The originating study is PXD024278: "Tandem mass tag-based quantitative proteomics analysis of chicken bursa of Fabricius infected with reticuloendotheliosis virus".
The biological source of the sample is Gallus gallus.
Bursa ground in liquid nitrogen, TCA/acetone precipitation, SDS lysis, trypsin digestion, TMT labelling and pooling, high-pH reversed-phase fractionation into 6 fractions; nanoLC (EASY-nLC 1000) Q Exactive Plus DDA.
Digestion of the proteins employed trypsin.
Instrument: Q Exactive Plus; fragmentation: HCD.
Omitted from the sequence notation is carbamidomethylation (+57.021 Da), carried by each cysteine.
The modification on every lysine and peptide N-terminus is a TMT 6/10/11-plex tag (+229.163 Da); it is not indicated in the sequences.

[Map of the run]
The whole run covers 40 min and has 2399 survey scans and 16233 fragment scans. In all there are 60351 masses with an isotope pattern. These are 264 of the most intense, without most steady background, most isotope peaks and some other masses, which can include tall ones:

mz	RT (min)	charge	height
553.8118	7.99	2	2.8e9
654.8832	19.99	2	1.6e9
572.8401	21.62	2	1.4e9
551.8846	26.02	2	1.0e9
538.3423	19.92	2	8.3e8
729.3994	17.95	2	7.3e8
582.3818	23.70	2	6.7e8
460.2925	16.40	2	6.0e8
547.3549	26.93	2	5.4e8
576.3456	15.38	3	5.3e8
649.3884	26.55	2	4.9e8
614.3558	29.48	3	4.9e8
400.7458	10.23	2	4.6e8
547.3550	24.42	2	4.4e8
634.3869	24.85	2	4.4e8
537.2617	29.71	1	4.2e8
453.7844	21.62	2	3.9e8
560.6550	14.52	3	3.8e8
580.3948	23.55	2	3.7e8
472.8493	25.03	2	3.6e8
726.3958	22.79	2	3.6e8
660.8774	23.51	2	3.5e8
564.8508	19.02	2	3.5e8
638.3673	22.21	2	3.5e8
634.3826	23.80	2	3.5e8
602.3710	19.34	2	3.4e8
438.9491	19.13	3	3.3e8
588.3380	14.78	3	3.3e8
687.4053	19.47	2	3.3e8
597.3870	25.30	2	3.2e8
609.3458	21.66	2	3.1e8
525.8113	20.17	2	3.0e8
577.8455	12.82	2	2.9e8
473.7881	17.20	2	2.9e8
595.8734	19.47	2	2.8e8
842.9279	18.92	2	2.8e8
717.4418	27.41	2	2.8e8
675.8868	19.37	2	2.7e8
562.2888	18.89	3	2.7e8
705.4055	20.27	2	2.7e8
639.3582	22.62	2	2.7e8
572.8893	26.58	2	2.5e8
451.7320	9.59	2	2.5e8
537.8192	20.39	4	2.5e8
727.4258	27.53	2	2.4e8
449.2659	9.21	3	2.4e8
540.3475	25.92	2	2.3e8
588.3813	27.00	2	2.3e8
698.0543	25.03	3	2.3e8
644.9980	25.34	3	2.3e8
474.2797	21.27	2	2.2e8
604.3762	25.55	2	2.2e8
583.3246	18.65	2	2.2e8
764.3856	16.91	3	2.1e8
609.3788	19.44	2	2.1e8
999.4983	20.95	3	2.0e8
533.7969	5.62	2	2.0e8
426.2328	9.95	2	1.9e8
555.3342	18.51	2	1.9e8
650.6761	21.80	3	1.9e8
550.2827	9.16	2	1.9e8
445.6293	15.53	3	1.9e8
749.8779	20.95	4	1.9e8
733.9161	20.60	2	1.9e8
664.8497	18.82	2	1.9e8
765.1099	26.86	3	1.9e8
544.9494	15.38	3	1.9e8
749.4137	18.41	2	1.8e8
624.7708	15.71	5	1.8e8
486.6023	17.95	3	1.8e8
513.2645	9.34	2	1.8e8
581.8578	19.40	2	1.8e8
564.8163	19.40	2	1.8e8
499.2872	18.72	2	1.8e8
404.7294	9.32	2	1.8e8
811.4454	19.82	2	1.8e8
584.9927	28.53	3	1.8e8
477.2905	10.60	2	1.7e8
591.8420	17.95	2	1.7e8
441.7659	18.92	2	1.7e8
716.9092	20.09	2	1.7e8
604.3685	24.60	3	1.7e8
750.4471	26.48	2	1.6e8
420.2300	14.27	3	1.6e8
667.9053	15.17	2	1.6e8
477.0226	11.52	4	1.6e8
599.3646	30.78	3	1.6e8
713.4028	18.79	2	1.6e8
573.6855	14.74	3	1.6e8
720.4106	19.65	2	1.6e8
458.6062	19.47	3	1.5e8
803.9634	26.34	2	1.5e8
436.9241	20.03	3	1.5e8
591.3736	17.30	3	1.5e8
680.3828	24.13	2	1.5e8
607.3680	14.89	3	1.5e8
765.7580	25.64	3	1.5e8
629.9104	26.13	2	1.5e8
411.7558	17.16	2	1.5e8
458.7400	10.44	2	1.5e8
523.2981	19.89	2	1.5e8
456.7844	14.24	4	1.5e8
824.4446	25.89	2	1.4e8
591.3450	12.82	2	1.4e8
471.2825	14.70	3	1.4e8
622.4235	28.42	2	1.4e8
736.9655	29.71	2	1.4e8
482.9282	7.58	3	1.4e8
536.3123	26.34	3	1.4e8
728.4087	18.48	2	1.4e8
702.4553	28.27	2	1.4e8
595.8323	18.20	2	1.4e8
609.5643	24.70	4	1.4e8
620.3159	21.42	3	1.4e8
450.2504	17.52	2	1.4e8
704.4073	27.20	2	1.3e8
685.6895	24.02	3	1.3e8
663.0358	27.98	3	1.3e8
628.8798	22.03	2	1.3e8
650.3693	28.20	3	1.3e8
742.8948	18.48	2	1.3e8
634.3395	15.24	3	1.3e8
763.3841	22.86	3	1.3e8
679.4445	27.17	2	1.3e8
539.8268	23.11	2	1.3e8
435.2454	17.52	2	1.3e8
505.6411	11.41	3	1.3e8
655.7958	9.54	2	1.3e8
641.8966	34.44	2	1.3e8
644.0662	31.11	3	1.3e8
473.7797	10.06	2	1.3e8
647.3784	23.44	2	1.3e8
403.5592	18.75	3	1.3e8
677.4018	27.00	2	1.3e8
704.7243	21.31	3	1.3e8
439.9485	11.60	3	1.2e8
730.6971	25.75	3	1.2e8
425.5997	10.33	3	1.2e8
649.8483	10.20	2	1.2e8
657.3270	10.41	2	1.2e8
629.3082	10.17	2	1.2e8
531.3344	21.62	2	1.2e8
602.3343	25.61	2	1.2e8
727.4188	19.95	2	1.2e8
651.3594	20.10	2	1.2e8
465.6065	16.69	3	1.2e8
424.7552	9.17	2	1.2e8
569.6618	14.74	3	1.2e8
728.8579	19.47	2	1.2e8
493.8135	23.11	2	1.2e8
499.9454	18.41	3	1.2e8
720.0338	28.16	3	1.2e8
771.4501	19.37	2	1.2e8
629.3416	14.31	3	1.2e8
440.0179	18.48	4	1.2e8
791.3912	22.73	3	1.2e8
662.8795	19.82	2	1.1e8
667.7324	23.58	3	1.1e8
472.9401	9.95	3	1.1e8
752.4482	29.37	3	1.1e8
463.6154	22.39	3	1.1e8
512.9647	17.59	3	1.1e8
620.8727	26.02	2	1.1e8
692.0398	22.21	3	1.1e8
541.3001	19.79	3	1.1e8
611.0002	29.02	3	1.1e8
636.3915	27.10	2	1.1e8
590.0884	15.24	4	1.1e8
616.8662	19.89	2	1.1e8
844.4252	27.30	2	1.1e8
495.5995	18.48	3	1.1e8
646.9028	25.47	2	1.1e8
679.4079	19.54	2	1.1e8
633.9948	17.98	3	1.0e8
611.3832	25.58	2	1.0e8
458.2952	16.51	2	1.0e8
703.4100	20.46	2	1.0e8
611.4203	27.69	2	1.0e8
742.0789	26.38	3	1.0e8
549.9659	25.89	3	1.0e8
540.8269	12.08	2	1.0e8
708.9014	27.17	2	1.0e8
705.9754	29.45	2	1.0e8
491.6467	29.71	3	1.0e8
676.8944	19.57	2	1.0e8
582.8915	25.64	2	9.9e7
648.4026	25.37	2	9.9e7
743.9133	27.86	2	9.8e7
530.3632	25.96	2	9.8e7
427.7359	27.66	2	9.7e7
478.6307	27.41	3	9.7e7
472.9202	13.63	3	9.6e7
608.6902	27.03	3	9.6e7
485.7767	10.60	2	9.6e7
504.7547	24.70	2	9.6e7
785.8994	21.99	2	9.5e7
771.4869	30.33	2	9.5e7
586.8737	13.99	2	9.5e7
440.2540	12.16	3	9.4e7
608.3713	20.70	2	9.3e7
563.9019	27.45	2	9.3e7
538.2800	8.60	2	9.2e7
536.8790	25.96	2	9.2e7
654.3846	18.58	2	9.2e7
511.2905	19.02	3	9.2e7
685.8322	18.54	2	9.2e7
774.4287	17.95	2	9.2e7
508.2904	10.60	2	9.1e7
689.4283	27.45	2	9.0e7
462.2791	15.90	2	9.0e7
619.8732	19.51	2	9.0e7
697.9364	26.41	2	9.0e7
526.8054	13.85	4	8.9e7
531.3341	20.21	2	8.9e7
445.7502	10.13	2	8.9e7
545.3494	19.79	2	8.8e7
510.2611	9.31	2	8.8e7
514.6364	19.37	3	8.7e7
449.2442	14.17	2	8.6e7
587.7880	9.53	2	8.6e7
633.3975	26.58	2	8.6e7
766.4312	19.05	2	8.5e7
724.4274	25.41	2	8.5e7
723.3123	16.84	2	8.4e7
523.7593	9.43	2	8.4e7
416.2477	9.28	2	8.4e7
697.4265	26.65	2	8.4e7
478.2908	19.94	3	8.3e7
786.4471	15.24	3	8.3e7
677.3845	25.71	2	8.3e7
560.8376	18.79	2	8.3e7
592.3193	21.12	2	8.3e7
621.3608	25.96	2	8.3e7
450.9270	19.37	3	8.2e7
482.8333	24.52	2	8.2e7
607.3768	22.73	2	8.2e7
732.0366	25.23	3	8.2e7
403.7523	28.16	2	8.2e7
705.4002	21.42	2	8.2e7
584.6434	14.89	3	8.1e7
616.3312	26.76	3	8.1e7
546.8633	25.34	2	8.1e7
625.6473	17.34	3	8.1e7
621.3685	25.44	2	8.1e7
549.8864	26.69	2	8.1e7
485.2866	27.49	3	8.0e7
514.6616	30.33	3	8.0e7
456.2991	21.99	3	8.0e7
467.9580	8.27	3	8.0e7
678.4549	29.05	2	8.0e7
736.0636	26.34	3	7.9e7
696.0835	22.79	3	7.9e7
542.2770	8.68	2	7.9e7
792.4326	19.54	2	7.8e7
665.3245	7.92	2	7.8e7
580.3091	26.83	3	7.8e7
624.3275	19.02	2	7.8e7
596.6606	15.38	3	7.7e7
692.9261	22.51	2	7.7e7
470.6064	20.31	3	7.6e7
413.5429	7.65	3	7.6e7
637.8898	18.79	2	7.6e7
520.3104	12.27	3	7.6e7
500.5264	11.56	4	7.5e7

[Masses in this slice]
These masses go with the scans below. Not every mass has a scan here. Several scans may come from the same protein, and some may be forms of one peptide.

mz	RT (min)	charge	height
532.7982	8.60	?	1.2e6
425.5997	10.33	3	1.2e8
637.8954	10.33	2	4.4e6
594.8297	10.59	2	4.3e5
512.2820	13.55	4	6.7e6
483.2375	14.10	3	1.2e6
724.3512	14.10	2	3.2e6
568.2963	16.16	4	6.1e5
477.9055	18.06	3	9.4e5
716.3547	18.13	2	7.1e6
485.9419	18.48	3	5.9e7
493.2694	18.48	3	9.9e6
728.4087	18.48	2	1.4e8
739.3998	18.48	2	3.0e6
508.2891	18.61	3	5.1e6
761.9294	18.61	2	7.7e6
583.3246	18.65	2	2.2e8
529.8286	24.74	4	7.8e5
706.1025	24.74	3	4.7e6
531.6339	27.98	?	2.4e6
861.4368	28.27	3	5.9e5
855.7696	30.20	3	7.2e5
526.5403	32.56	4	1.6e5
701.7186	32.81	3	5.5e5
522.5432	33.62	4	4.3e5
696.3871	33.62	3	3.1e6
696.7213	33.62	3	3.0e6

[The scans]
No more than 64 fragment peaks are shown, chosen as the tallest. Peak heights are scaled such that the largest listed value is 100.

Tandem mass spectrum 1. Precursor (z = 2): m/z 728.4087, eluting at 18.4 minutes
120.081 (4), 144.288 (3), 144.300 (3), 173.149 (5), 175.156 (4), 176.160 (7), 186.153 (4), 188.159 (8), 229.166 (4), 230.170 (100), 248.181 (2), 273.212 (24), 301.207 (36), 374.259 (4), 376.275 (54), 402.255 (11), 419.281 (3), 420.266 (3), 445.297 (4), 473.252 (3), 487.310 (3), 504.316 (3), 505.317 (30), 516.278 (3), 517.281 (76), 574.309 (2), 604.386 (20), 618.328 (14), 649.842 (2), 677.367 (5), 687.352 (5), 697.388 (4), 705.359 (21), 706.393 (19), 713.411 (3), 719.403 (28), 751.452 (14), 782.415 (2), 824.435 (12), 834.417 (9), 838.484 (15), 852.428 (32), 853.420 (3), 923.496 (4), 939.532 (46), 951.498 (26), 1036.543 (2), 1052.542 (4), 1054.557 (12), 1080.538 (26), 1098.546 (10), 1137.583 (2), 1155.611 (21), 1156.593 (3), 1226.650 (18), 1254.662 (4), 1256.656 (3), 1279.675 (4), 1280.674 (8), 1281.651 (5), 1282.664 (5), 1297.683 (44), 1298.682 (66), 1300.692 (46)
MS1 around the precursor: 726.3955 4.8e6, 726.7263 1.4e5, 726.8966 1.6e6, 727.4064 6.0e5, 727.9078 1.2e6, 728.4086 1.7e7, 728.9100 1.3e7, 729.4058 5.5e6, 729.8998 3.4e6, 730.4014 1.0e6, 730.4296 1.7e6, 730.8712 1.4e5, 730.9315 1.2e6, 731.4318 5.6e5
Peaks accounted for: intact tag (230.170), b3 (517.281), y1 (376.275), y6 (939.532), b1 (301.207), b6 (852.428), y2 (505.317), precursor-18(2+) (719.403), b8 (1080.538), b7 (951.498), a1 (273.212), b5 (705.359), y8 (1155.611), y3 (604.386), y5 (838.484), y4 (751.452), b4 (618.328), y7 (1054.557), a6 (824.435), b2 (402.255), b6-18 (834.417), b5-18 (687.352), a5 (677.367), a7 (923.496), a2 (374.259), F immonium (120.081), a8 (1052.542), y2-18 (487.310), y7-18 (1036.543)
Suggested sequence: ATDTSFVEK (prob. 0.99)

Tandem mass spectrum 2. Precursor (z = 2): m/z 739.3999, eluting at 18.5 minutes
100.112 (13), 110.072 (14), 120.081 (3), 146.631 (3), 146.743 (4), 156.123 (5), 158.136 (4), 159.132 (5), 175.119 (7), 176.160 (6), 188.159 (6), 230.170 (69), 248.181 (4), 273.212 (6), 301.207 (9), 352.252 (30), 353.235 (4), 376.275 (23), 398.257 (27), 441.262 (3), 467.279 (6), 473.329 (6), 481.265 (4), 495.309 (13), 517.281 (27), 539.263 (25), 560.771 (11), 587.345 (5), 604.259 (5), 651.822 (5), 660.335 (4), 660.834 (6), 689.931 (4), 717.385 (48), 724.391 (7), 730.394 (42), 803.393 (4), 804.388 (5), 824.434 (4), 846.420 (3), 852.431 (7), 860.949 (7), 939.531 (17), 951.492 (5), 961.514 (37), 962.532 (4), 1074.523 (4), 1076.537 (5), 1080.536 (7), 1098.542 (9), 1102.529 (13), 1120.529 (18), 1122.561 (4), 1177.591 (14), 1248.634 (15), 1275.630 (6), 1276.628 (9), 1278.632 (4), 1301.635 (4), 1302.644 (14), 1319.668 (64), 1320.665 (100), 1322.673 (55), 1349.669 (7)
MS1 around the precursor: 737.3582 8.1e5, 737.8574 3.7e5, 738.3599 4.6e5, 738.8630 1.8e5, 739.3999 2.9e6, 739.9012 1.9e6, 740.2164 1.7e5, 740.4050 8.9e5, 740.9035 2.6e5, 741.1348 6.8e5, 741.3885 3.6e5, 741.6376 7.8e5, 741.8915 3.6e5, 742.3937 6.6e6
Against scan 1, the neutral mass is about 21.98 Da heavier. Recurring here: that scan's b1, b3, b6, b7 and y1. Shifted by that mass: that scan's b8 to 1102.529, y6 to 961.514, y7 to 1076.537, y8 to 1177.591.
Peaks accounted for: intact tag (230.170), precursor-18(2+) (730.394), y6 (961.514), b3 (517.281), y1 (376.275), y8 (1177.591), b8 (1102.529), b1 (301.207), b6 (852.431), a1 (273.212), b7 (951.492), y7 (1076.537), a8 (1074.523), y6(2+) (481.265), a6 (824.434), F immonium (120.081)
Suggested sequence: ATDTSFVEK, carrying a sodium ion in place of a proton (+21.982 Da) at an undetermined site (prob. 0.90)

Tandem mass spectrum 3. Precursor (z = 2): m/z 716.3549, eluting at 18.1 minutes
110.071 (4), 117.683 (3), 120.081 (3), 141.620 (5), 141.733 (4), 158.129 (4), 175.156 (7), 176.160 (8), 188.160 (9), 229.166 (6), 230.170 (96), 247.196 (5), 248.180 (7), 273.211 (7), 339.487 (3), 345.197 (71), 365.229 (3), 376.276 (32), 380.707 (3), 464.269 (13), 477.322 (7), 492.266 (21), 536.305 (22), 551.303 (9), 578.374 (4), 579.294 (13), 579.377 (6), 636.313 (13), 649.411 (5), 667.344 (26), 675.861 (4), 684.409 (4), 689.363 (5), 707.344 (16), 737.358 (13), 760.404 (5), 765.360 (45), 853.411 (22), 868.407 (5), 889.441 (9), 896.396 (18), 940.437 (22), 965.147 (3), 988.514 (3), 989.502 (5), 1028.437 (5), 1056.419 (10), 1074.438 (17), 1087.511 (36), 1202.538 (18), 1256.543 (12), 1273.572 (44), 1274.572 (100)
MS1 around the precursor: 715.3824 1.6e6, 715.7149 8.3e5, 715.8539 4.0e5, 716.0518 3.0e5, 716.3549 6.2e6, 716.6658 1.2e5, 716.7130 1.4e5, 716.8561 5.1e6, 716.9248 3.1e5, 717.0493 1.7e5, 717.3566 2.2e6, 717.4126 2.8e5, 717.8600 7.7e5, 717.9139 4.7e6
Peaks accounted for: intact tag (230.170), b1 (345.197), b5 (765.360), y7 (1087.511), y1 (376.276), y3 (667.344), y6 (940.437), y5 (853.411), y2 (536.305), b2 (492.266), b6 (896.396), precursor-18(2+) (707.344), a2 (464.269), b3 (579.294), b4 (636.313), b7 (1056.419), a3 (551.303), a7 (1028.437), a6 (868.407), F immonium (120.081)
Suggested sequence: DFSGEMCK (prob. 0.99)

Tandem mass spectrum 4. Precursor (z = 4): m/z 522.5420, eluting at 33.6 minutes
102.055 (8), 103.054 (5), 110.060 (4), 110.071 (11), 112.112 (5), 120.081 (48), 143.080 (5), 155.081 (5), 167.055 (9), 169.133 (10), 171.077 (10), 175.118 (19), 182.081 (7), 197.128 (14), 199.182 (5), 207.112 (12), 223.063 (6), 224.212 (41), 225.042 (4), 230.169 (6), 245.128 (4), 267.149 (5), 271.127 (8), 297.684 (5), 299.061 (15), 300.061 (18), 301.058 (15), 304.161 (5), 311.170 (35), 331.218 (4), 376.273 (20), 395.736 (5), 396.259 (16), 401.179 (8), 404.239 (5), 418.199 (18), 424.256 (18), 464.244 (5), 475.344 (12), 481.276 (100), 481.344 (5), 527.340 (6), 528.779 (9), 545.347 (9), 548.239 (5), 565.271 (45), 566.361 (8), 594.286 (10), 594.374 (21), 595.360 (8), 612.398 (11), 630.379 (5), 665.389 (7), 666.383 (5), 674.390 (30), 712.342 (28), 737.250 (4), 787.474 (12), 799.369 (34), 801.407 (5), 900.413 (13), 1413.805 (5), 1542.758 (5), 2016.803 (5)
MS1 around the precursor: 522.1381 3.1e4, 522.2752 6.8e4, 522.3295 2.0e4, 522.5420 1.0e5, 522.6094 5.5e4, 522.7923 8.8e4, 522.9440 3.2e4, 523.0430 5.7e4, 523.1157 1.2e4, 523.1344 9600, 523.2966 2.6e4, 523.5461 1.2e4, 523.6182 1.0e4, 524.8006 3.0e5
Peaks accounted for: b4 (674.390), y1 (376.273), y2 (475.344), b5 (787.474), y3 (612.398), H immonium (110.071), b3 (545.347), y7(2+) (528.779), E immonium (102.055), intact tag (230.169), b3-18 (527.340), b1 (331.218)
Suggested sequence: TLTELIMDAEEHVK (prob. 0.90)

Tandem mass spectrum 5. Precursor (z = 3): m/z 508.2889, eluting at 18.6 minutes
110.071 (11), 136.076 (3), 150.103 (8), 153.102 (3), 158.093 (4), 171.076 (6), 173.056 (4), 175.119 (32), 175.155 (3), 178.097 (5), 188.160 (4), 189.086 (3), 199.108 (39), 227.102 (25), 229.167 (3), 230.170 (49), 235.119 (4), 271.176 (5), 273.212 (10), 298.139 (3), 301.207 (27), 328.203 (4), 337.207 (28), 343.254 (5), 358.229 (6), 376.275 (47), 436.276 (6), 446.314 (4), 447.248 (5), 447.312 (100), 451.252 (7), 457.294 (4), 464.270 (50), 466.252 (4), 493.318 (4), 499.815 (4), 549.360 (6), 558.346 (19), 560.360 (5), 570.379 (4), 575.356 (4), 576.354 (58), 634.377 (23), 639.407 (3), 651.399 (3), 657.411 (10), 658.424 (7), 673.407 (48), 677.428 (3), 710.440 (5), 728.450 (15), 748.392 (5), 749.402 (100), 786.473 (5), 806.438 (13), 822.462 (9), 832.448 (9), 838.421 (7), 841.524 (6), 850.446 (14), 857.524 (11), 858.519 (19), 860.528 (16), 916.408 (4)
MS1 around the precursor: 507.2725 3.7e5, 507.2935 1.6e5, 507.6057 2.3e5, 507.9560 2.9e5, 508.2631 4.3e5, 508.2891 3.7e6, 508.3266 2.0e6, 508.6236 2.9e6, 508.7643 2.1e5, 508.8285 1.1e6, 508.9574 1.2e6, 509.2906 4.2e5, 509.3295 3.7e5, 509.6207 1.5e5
Peaks accounted for: b5 (749.402), y2 (447.312), y3 (576.354), b2 (464.270), intact tag (230.170), y4 (673.407), y1 (376.275), TP internal (199.108), y4(2+) (337.207), b1 (301.207), PE internal (227.102), b4 (634.377), y3-18 (558.346), b6 (850.446), a1 (273.212), a2 (436.276), a3 (549.360), y4-18(2+) (328.203), GD internal (173.056), Y immonium (136.076), PEA internal (298.139)
Suggested sequence: AYLGDTPEAK (prob. 0.99)

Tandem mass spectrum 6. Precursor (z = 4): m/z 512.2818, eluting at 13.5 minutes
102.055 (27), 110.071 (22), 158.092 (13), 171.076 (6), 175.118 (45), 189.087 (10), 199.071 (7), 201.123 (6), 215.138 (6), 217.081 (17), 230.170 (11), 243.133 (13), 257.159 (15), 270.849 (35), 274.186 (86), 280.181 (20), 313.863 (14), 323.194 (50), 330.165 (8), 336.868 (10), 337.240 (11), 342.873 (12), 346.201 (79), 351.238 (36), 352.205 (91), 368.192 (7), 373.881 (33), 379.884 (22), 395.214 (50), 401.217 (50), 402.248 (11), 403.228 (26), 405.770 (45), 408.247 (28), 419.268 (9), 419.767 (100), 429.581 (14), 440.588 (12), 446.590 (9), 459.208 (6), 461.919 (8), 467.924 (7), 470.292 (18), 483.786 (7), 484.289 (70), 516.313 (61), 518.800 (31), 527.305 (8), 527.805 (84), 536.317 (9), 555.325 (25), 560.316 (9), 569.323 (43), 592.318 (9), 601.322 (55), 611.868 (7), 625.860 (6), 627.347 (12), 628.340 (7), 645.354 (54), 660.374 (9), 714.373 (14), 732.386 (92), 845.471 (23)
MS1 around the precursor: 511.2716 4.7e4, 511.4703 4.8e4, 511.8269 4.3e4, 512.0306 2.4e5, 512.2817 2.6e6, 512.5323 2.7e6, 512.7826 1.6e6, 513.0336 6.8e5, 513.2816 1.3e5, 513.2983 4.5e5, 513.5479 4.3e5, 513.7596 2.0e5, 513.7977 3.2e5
Peaks accounted for: b3(2+) (419.767), y6 (732.386), b5(3+) (352.205), y2 (274.186), b5(2+) (527.805), b4(2+) (484.289), y4 (516.313), b6(2+) (601.322), y5 (645.354), b6(3+) (401.217), b4(3+) (323.194), y1 (175.118), b2(2+) (351.238), b5-18(2+) (518.800), E immonium (102.055), y3 (403.228), y7 (845.471), H immonium (110.071), b3(3+) (280.181), ES internal (217.081), y2-17 (257.159), y6-18 (714.373), y1-17 (158.092), EL internal (243.133), y5-18 (627.347), intact tag (230.170), ES-28 internal (189.087), b6-18(2+) (592.318), ISE internal (330.165), ES-18 internal (199.071), b8(3+) (467.924), SELE internal (459.208), IS internal (201.123), EL-28 internal (215.138)
Suggested sequence: NKHESM(ox)ISELEVR (prob. 0.99)

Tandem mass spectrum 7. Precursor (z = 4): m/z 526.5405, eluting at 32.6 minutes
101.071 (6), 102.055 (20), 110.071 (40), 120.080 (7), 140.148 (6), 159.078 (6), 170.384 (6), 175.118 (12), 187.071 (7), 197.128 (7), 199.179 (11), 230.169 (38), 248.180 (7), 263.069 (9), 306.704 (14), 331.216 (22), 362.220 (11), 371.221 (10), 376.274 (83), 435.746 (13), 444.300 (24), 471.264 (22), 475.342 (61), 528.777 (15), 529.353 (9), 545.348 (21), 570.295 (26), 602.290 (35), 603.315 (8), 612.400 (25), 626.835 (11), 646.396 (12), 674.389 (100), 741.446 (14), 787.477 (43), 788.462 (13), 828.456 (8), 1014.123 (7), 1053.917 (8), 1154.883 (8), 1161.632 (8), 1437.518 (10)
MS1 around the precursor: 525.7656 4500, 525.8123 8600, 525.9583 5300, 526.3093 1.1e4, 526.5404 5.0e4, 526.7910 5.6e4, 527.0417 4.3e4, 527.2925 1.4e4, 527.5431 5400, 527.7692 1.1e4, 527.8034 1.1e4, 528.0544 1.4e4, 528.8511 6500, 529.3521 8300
Relative to scan 4, this peptide measures about 15.99 Da heavier. The peaks in common include scan 4's b1, b3, b4, b5, y1, y2, y3 and y7(2+).
Peaks accounted for: b4 (674.389), y1 (376.274), y2 (475.342), b5 (787.477), H immonium (110.071), intact tag (230.169), y8(2+) (602.290), y8-64(2+) (570.295), y3 (612.400), b2 (444.300), y6(2+) (471.264), b1 (331.216), b3 (545.348), E immonium (102.055), y7(2+) (528.777), y4 (741.446), y3(2+) (306.704), y5(2+) (435.746), a4 (646.396), y4-18(2+) (362.220), y4(2+) (371.221), M(ox)D internal (263.069), DA internal (187.071)
Suggested sequence: TLTELIM(ox)DAEEHVK (prob. 0.99)

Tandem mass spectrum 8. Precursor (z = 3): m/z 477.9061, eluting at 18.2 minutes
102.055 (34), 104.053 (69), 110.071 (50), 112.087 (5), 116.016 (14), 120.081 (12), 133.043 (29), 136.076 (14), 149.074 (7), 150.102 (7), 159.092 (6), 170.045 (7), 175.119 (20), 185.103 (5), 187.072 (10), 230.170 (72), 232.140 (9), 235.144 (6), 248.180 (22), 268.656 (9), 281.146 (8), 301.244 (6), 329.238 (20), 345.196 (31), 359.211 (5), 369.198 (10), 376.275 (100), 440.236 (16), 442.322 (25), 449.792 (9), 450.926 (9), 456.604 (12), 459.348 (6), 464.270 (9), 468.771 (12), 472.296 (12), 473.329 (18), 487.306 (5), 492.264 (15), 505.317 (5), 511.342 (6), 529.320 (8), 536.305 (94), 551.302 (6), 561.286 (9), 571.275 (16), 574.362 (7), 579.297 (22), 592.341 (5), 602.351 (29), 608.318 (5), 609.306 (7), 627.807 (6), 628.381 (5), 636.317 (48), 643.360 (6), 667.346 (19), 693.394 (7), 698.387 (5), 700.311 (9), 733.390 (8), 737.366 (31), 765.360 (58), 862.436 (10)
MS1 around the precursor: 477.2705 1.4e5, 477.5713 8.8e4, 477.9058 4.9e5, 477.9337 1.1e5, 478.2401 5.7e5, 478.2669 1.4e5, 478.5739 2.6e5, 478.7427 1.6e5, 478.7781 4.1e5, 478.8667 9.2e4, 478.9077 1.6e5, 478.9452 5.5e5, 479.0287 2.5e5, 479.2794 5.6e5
Same neutral mass as scan 3, at another charge and at about the same time. Recurring here: scan 3's b1, b2, b3, b4, b5, y1, y2 and y3.
Peaks accounted for: y1 (376.275), y2 (536.305), intact tag (230.170), M immonium (104.053), b5 (765.360), b4 (636.317), E immonium (102.055), b1 (345.196), a5 (737.366), C(cam) immonium (133.043), b3 (579.297), y3 (667.346), b2 (492.264), F immonium (120.081), GE internal (187.072), a2 (464.270), y2(2+) (268.656), b3-18 (561.286), a3 (551.302), a4 (608.318)
Suggested sequence: DFSGEMCK (prob. 0.99)

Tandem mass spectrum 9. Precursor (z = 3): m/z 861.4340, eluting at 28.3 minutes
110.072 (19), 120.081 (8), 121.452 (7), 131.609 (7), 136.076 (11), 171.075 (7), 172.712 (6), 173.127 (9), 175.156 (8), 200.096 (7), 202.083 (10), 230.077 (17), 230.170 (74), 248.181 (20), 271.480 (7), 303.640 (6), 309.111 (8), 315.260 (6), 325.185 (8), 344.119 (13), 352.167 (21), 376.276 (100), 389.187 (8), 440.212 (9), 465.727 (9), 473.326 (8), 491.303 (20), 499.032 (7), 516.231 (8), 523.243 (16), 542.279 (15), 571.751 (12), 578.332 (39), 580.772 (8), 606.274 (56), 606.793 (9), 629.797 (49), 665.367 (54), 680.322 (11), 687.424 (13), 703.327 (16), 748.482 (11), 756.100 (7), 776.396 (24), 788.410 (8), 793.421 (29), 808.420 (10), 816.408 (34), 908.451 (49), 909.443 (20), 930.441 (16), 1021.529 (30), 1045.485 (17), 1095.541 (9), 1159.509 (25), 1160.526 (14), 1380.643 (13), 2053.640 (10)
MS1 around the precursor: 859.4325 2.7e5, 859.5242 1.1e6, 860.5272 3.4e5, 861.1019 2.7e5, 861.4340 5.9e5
Peaks accounted for: y1 (376.276), intact tag (230.170), b3 (606.274), y4 (665.367), y6 (908.451), y3 (578.332), b5 (816.408), y7 (1021.529), y5 (793.421), b8 (1159.509), y5-17 (776.396), y2 (491.303), ND internal (230.077), b7 (1045.485), b6 (930.441), b4 (703.327), b3-64 (542.279), NDN internal (344.119), ND-28 internal (202.083), DPLN internal (440.212), a5 (788.410), PLN internal (325.185)
Suggested sequence: NM(ox)DPLNDNVTSLLN(deam)QSSDK selected as M+2 (prob. 0.90)

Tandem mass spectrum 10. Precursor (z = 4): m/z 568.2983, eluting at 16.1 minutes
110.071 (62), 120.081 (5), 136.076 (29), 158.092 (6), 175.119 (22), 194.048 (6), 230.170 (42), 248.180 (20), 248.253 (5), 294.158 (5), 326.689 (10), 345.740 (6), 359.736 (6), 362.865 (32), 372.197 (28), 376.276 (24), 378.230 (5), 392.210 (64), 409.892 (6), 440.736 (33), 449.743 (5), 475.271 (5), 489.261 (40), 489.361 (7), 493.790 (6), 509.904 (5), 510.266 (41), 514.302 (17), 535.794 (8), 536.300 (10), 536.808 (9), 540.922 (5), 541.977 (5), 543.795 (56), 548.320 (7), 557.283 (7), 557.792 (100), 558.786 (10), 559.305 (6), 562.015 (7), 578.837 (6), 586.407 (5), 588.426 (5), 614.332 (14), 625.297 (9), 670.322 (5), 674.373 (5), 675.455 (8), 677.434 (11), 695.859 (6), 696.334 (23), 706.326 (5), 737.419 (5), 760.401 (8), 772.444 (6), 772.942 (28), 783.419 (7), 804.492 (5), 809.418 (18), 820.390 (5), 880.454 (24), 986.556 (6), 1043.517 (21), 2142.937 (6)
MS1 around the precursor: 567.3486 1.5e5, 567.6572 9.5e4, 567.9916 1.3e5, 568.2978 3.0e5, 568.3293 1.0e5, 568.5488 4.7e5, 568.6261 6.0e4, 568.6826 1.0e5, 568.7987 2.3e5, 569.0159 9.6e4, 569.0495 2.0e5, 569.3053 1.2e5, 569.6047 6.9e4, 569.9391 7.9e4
Peaks accounted for: b7(2+) (557.792), b4(2+) (392.210), H immonium (110.071), intact tag (230.170), y4 (510.266), b6(2+) (489.261), b5(2+) (440.736), Y immonium (136.076), b7(3+) (372.197), b5 (880.454), y6 (696.334), y1 (175.119), y9 (1043.517), y7 (809.418), b8(2+) (614.332), b3(2+) (326.689), y5 (625.297), b4 (783.419), b8(3+) (409.892), b9(2+) (695.859), y1-17 (158.092), b5(3+) (294.158)
Suggested sequence: RHEMPPHIYAIADTAYR (prob. 0.99)

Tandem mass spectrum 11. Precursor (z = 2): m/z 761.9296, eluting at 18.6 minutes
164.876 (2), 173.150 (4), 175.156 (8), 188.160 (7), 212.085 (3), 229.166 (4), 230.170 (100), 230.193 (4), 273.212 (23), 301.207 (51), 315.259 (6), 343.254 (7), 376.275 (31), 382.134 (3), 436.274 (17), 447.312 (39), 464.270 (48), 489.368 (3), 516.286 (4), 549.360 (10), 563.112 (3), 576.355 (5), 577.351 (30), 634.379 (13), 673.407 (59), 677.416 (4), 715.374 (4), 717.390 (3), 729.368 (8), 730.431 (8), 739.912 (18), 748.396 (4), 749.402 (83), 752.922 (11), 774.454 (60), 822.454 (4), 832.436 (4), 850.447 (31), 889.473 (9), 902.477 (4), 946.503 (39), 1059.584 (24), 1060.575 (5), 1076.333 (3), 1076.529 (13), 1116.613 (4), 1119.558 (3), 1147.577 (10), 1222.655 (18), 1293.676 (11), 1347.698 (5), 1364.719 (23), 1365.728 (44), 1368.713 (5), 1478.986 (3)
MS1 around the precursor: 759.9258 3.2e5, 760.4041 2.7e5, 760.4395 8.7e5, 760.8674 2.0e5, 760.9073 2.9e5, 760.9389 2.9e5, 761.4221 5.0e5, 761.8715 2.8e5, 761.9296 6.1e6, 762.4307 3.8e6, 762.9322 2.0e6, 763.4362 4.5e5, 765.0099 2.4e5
The same neutral mass as scan 5, in a different charge state and at about the same time. Recurring here: scan 5's b2, b4, b5, b6, y1, y2, y3 and y4.
Peaks accounted for: intact tag (230.170), b5 (749.402), y5 (774.454), y4 (673.407), b1 (301.207), b2 (464.270), y7 (946.503), y2 (447.312), b6 (850.447), y1 (376.275), b3 (577.351), y8 (1059.584), a1 (273.212), y9 (1222.655), a2 (436.274), b4 (634.379), precursor-18(2+) (752.922), b9 (1147.577), a3 (549.360), y6 (889.473), y3 (576.355), a6 (822.454), b6-18 (832.436)
Suggested sequence: AYLGDTPEAK (prob. 0.99)

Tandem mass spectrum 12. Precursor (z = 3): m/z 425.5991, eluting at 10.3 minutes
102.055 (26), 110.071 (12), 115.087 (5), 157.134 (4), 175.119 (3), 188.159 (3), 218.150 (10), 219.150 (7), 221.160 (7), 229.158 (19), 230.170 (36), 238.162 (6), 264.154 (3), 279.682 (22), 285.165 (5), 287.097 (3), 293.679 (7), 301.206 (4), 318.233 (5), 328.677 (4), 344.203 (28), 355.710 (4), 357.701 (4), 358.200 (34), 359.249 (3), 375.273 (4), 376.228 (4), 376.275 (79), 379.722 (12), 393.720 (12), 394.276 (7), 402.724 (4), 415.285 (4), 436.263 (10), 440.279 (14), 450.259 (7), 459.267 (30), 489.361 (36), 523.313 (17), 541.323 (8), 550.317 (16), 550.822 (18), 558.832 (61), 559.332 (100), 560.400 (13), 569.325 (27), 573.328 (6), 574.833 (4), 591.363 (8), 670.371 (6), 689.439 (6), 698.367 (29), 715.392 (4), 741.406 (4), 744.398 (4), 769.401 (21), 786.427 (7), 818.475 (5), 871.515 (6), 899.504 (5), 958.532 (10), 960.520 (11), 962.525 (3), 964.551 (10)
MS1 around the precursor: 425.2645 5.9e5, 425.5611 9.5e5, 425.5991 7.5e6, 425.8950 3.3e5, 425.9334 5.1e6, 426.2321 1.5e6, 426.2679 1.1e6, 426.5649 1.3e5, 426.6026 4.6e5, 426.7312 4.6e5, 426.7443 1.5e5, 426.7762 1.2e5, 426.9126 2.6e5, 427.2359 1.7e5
Peaks accounted for: y1 (376.275), y2 (489.361), intact tag (230.170), b4(2+) (358.200), b4-17 (698.367), b3-17 (569.325), E immonium (102.055), b5-17 (769.401), b2(2+) (229.158), b2-17 (440.279), y3 (560.400), b5(2+) (393.720), b3(2+) (293.679), b5 (786.427), b6(2+) (450.259), a6 (871.515), y4 (689.439), b6 (899.504), b3-17(2+) (285.165), y5 (818.475), b1 (301.206), b4 (715.392), y1-17 (359.249)
Suggested sequence: AREEAIK (prob. 0.99)

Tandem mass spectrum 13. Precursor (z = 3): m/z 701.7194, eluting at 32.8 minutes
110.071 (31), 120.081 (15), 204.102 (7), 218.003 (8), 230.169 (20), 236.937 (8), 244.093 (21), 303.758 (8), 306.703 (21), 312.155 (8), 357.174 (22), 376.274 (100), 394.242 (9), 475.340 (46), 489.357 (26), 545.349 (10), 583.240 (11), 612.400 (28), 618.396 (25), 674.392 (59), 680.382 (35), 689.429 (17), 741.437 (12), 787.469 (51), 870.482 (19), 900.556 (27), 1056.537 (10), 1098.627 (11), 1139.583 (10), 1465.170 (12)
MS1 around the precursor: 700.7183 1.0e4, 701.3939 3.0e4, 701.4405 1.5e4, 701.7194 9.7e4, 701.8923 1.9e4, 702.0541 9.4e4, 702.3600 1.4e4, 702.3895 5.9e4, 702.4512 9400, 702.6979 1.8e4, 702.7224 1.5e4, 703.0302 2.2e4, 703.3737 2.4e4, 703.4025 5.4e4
The same neutral mass as scan 7, in a different charge state and at about the same time. Recurring here: scan 7's b3, b4, b5, y1, y2, y3, y3(2+) and y4.
Peaks accounted for: y1 (376.274), b4 (674.392), b5 (787.469), y2 (475.340), precursor-64(3+) (680.382), H immonium (110.071), y3 (612.400), b6 (900.556), y3(2+) (306.703), intact tag (230.169), y5 (870.482), y4 (741.437), y8-64 (1139.583), b3 (545.349), y7 (1056.537)
Suggested sequence: TLTELIM(ox)DAEEHVK (prob. 0.99)

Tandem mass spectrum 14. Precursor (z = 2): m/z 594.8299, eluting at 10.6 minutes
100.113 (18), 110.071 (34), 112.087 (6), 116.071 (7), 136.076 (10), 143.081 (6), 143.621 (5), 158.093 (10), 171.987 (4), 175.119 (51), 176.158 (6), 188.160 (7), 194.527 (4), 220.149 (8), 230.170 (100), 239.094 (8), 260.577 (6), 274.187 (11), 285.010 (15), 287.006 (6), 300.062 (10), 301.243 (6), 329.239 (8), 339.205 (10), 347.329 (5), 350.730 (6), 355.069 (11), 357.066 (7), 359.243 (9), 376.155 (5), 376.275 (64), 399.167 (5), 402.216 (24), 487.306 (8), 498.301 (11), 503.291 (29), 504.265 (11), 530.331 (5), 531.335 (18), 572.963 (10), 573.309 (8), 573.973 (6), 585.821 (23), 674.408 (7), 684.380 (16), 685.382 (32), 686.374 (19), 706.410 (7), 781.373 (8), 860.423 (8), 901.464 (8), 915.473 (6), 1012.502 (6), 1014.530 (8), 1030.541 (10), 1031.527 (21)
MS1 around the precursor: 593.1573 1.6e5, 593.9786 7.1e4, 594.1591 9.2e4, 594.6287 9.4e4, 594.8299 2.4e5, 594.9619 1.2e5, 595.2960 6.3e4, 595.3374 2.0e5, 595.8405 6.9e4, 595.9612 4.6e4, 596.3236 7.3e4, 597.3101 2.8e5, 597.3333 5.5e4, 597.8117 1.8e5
Peaks accounted for: none made
Suggested sequence: not identified

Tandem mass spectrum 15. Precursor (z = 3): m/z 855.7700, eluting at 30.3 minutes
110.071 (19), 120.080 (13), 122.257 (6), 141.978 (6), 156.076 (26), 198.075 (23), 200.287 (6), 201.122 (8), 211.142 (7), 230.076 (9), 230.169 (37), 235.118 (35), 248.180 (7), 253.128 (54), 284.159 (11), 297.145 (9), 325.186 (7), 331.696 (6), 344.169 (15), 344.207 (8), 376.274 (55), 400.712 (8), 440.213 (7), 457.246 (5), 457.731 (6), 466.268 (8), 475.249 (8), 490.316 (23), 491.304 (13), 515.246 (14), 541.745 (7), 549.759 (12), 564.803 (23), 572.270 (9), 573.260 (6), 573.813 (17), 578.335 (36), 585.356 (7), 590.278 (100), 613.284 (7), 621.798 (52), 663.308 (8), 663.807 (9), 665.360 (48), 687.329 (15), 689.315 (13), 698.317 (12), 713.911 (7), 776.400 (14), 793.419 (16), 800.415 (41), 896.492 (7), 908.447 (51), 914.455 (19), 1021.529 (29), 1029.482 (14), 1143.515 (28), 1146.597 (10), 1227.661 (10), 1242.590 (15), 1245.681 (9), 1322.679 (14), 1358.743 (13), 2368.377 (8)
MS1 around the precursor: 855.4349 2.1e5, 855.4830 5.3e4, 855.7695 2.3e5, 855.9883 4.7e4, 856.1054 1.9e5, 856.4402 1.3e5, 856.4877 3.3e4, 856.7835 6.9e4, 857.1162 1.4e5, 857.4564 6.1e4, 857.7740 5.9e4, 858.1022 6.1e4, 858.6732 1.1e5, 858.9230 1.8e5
Peaks accounted for: b3 (590.278), y1 (376.274), y6 (908.447), y4 (665.360), b5 (800.415), intact tag (230.169), y3 (578.335), y7 (1021.529), b8 (1143.515), b6 (914.455), y5 (793.419), b9 (1242.590), b4 (687.329), b7 (1029.482), y5-17 (776.400), y10 (1322.679), y2 (491.304), b3-18 (572.270), ND internal (230.076), VT internal (201.122), b2 (475.249), b1 (344.207), PLN internal (325.186), DPLN internal (440.213), PL internal (211.142), b3-17 (573.260), b2-18 (457.246)
Suggested sequence: NMDPLNDNVTSLLN(deam)QSSDK selected as M+1 (prob. 0.90)

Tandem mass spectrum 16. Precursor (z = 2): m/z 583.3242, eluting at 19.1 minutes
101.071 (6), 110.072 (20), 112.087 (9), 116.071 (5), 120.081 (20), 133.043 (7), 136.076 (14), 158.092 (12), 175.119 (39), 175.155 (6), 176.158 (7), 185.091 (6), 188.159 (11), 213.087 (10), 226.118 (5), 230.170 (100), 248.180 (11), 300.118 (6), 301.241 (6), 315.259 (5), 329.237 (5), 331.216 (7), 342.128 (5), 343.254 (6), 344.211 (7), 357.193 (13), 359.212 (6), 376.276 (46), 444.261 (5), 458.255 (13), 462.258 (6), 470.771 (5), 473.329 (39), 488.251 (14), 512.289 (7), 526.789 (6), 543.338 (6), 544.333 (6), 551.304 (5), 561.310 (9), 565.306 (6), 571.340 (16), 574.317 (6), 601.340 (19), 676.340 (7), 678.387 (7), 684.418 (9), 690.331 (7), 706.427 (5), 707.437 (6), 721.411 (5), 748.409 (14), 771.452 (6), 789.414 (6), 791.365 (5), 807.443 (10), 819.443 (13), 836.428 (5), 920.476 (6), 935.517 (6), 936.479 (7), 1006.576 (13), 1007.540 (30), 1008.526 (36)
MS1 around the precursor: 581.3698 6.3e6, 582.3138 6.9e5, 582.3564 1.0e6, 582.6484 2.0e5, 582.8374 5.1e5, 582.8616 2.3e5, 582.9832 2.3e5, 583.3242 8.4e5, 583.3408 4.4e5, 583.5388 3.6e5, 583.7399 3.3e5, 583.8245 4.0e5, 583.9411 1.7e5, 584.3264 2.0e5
Peaks accounted for: intact tag (230.170), y1 (175.119), F immonium (120.081), b3 (601.340), b4 (748.409), b2 (488.251), b5 (819.443), y1-17 (158.092), y7 (807.443), R-17 immonium (112.087), a1 (331.216), y6 (678.387), y5 (565.306), b6 (920.476), y7-18 (789.414), b1 (359.212), precursor-18(2+) (574.317)
Suggested sequence: EEIFATAR (prob. 0.99)

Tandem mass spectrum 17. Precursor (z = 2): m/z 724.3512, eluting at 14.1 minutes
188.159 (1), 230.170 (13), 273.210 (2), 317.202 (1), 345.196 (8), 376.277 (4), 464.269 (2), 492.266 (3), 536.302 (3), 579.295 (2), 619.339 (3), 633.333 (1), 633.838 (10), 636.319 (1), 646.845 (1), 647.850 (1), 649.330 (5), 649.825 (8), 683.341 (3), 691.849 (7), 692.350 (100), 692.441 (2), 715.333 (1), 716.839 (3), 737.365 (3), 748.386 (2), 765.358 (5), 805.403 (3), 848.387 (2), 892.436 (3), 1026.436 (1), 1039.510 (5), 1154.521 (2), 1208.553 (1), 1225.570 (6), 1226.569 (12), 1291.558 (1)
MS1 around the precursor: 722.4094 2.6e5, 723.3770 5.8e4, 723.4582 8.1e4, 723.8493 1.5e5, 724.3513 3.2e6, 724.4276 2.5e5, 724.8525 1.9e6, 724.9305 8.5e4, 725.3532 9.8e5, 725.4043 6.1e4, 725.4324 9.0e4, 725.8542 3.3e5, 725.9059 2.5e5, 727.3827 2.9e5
Compared with scan 8, the neutral mass is about 15.99 Da heavier. Shared peaks include that scan's b1, b2, b3, b4, b5, y1 and y2. Moved by the same mass: scan 8's y3 to 683.341.
Peaks accounted for: precursor-64(2+) (692.350), intact tag (230.170), b1 (345.196), b5 (765.358), y7-64 (1039.510), y1 (376.277), y3 (683.341), y3-64 (619.339), b2 (492.266), y6-64 (892.436), y5-64 (805.403), y2 (536.302), a5 (737.365), a2 (464.269), b3 (579.295), y4-64 (748.386), a1 (317.202), b4 (636.319)
Suggested sequence: DFSGEM(ox)CK (prob. 0.90)

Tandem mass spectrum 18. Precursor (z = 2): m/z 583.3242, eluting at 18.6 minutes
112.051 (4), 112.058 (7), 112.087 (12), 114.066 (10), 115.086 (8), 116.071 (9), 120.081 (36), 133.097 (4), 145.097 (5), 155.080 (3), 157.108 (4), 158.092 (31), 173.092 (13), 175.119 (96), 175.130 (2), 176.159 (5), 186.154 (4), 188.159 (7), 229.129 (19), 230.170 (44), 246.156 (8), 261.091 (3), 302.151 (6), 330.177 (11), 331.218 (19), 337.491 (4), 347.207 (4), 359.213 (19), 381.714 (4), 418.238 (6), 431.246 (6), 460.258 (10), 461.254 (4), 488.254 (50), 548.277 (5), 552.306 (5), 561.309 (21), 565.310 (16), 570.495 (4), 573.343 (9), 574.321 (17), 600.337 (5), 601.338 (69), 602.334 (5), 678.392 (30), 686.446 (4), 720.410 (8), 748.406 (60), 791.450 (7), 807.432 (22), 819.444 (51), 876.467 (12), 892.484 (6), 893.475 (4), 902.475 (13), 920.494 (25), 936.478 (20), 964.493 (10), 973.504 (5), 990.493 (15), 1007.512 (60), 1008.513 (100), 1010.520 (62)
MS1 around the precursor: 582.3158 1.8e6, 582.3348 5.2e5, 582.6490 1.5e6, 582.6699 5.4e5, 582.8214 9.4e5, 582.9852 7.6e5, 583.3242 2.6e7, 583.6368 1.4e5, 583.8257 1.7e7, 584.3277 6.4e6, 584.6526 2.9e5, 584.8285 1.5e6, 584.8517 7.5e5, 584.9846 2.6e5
Same precursor as scan 16. The peaks in common include scan 16's b3, b4, b5, b6, y1, y5, y6 and y7.
Peaks accounted for: y1 (175.119), b3 (601.338), b4 (748.406), b5 (819.444), b2 (488.254), intact tag (230.170), F immonium (120.081), y1-17 (158.092), y6 (678.392), b6 (920.494), y7 (807.432), y2-17 (229.129), a1 (331.218), b1 (359.213), precursor-18(2+) (574.321), y5 (565.310), b6-18 (902.475), AT internal (173.092), R-17 immonium (112.087), y3-17 (330.177), a2 (460.258), a3 (573.343), a4 (720.410), y2 (246.156), a5 (791.450), y4 (418.238), AT-28 internal (145.097), y5-17 (548.277), y1-18 (157.108), y3 (347.207), AT-18 internal (155.080)
Suggested sequence: EEIFATAR (prob. 0.99)

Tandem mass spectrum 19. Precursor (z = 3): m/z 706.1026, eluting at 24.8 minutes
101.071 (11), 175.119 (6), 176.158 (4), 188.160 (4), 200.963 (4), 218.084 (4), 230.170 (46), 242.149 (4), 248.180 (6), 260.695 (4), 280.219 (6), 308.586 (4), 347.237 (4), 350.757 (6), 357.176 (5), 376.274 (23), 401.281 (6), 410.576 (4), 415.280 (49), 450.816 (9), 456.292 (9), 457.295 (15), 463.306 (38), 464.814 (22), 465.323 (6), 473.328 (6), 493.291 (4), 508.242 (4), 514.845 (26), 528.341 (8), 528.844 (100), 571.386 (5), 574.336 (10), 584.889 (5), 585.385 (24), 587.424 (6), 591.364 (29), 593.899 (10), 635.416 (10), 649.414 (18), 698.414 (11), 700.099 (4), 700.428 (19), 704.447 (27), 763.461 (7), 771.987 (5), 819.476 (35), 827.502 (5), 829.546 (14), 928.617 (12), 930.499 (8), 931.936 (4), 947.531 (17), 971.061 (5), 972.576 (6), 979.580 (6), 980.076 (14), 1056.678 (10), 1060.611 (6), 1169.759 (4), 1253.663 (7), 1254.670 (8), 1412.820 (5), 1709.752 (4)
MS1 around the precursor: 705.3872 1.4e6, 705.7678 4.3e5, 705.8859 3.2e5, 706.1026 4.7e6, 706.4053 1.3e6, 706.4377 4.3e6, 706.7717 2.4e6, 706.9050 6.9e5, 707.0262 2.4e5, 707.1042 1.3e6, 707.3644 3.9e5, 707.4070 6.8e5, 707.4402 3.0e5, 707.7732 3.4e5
Peaks accounted for: b5(2+) (528.844), b3(2+) (415.280), intact tag (230.170), y2 (463.306), y5 (819.476), y3 (591.364), y4 (704.447), b6(2+) (585.385), y1 (376.274), b4(2+) (464.814), precursor-17(3+) (700.428), b7(2+) (649.414), y6 (947.531), b3 (829.546), b4 (928.617), Q immonium (101.071), b8-17(2+) (698.414), y3-17 (574.336), b5 (1056.678), y6-17 (930.499), b9(2+) (763.461), y7 (1060.611), b1 (587.424), b2(2+) (350.757), b10(2+) (827.502), EVQ internal (357.176), precursor-18(3+) (700.099), QL internal (242.149), b6 (1169.759)
Suggested sequence: KLEVQLQDLQSK (prob. 0.99)

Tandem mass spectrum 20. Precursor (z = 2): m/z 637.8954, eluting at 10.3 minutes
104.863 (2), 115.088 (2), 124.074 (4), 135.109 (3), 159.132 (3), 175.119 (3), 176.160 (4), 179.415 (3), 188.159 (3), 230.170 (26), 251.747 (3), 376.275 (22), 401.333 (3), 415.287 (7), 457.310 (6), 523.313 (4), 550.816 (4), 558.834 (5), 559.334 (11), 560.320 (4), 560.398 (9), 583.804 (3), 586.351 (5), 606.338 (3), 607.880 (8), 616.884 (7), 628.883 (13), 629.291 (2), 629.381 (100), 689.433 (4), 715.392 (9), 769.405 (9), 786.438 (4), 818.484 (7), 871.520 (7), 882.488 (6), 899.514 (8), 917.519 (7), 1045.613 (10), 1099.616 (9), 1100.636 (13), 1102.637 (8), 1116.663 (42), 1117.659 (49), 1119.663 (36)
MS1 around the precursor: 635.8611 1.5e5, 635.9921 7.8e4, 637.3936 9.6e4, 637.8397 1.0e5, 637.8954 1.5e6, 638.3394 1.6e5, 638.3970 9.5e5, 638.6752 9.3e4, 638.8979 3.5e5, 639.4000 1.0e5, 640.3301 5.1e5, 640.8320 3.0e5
Same neutral mass as scan 12, in a different charge state and at about the same time. Shared peaks include that scan's b4, b5, b6, y1, y3, y4 and y5.
Peaks accounted for: precursor-17(2+) (629.381), intact tag (230.170), y1 (376.275), precursor-18(2+) (628.883), y3 (560.398), b5-17 (769.405), b4 (715.392), b6 (899.514), a6 (871.520), y5 (818.484), b6-17 (882.488), b2 (457.310), b3 (586.351), y4 (689.433), b5 (786.438)
Suggested sequence: AREEAIK (prob. 0.95)

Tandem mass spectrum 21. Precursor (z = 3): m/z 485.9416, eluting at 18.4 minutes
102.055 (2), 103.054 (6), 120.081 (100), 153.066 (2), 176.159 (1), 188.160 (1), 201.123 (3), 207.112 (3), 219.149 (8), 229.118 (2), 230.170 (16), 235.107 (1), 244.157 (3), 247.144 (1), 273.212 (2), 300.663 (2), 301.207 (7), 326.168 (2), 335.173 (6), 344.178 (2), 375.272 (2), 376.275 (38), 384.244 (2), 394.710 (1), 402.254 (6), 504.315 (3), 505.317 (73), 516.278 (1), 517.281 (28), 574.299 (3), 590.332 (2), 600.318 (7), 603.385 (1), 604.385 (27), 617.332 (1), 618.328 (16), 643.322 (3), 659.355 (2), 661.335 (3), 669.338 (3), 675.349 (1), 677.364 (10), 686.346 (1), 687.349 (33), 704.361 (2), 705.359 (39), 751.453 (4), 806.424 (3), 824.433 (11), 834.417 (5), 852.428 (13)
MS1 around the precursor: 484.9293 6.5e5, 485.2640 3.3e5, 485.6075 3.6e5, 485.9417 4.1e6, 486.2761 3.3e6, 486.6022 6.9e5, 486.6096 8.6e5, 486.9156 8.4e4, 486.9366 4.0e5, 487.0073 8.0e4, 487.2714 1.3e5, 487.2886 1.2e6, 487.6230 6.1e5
Same neutral mass as scan 1, in a different charge state and at about the same time. Shared peaks include that scan's b3, b4, b5, b6, y1, y2, y3 and y4.
Peaks accounted for: F immonium (120.081), y2 (505.317), b5 (705.359), y1 (376.275), b5-18 (687.349), b3 (517.281), y3 (604.385), b4 (618.328), intact tag (230.170), b6 (852.428), a6 (824.433), a5 (677.364), FV-28 internal (219.149), b4-18 (600.318), b1 (301.207), b2 (402.254), b6-18 (834.417), y4 (751.453), SF-28 internal (207.112), VE-28 internal (201.123), y2-18(2+) (244.157), a1 (273.212), a4 (590.332), E immonium (102.055), VE internal (229.118), b2-18 (384.244), FV internal (247.144), SF internal (235.107)
Suggested sequence: ATDTSFVEK (prob. 0.99)

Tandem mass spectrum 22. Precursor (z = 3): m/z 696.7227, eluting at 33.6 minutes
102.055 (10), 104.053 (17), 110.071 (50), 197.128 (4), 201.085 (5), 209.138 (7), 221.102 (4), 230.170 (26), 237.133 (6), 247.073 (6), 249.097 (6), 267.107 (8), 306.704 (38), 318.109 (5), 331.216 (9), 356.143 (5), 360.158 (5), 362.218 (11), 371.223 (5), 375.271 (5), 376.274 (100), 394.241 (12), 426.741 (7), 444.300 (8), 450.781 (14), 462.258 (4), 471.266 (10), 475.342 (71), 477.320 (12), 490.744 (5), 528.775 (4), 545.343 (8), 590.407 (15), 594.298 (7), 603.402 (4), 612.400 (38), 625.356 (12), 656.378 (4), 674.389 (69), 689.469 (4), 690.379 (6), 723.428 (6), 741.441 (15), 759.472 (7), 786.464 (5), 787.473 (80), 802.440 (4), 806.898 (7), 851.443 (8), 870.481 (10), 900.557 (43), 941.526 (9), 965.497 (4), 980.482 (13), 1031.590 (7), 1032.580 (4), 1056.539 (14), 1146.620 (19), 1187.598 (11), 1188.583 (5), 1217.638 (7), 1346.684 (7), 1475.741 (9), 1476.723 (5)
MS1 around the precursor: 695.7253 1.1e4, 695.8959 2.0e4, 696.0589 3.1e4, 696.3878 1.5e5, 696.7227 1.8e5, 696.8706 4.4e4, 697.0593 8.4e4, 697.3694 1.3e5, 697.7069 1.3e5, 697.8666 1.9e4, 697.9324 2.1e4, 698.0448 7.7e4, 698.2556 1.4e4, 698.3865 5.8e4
Peaks accounted for: y1 (376.274), b5 (787.473), y2 (475.342), b4 (674.389), H immonium (110.071), b6 (900.557), y3(2+) (306.704), y3 (612.400), intact tag (230.170), b8 (1146.620), M immonium (104.053), y4 (741.441), y7 (1056.539), y8 (1187.598), y4-18(2+) (362.218), y6(2+) (471.266), y5 (870.481), E immonium (102.055), b11 (1475.741), b1 (331.216), y6 (941.526), b3 (545.343), b2 (444.300), EH internal (267.107), HV-28 internal (209.138), b12(2+) (806.898), b7 (1031.590), y8(2+) (594.298), y5-18(2+) (426.741), MD internal (247.073), precursor-18(3+) (690.379), HV internal (237.133), EH-18 internal (249.097), y4-18 (723.428), MDA internal (318.109), IMD internal (360.158), y4(2+) (371.223), AE internal (201.085), y7(2+) (528.775), b4-18 (656.378), y6-18(2+) (462.258)
Suggested sequence: TLTELIMDAEEHVK selected as M+1 (prob. 0.99)

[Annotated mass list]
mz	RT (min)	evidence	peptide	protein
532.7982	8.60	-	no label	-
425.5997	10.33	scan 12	AREEAIK	MYH11
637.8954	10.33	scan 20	AREEAIK	MYH11
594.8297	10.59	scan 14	no label	-
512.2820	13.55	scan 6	NKHESM(ox)ISELEVR	MYH11
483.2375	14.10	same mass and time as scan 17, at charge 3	DFSGEM(ox)CK	UBTF
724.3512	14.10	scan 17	DFSGEM(ox)CK	UBTF
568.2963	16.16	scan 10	RHEMPPHIYAIADTAYR	MYH11
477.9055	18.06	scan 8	DFSGEMCK	UBTF
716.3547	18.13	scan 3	DFSGEMCK	UBTF
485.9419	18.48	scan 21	ATDTSFVEK	MYH11
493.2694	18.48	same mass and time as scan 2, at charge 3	ATDTSFVEK plus a sodium ion in place of a proton (+21.982 Da), site not determined	MYH11
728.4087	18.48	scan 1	ATDTSFVEK	MYH11
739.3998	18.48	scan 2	ATDTSFVEK with a sodium ion in place of a proton (+21.982 Da) (unlocalised)	MYH11
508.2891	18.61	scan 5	AYLGDTPEAK	GIGYF2
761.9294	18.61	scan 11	AYLGDTPEAK	GIGYF2
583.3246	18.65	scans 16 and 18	EEIFATAR	MYH11
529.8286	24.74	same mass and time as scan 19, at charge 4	KLEVQLQDLQSK	MYH11
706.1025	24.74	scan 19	KLEVQLQDLQSK	MYH11
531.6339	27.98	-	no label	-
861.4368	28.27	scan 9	NM(ox)DPLNDNVTSLLN(deam)QSSDK selected as M+2	MYH11
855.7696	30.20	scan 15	NMDPLNDNVTSLLN(deam)QSSDK selected as M+1	MYH11
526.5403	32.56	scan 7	TLTELIM(ox)DAEEHVK	UBTF
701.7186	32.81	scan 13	TLTELIM(ox)DAEEHVK	UBTF
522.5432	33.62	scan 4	TLTELIMDAEEHVK	UBTF
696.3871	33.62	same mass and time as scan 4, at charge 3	TLTELIMDAEEHVK	UBTF
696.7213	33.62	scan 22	TLTELIMDAEEHVK selected as M+1	UBTF

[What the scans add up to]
- Scans 1, 2, 6, 9, 10, 12, 15, 16, 18, 19, 20 and 21: 7 peptides of Myosin-11 (MYH11, P10587). These scans cover residues 146-162, 550-558, 601-619, 1036-1048, 1262-1273, 1645-1651 and 1675-1682 of its 1979 residues.
- Scans 3, 4, 7, 8, 13, 17 and 22: 2 peptides of Nucleolar transcription factor 1 (UBTF, A0A8V1A889). These scans cover residues 36-43 and 58-71 of its 774 residues.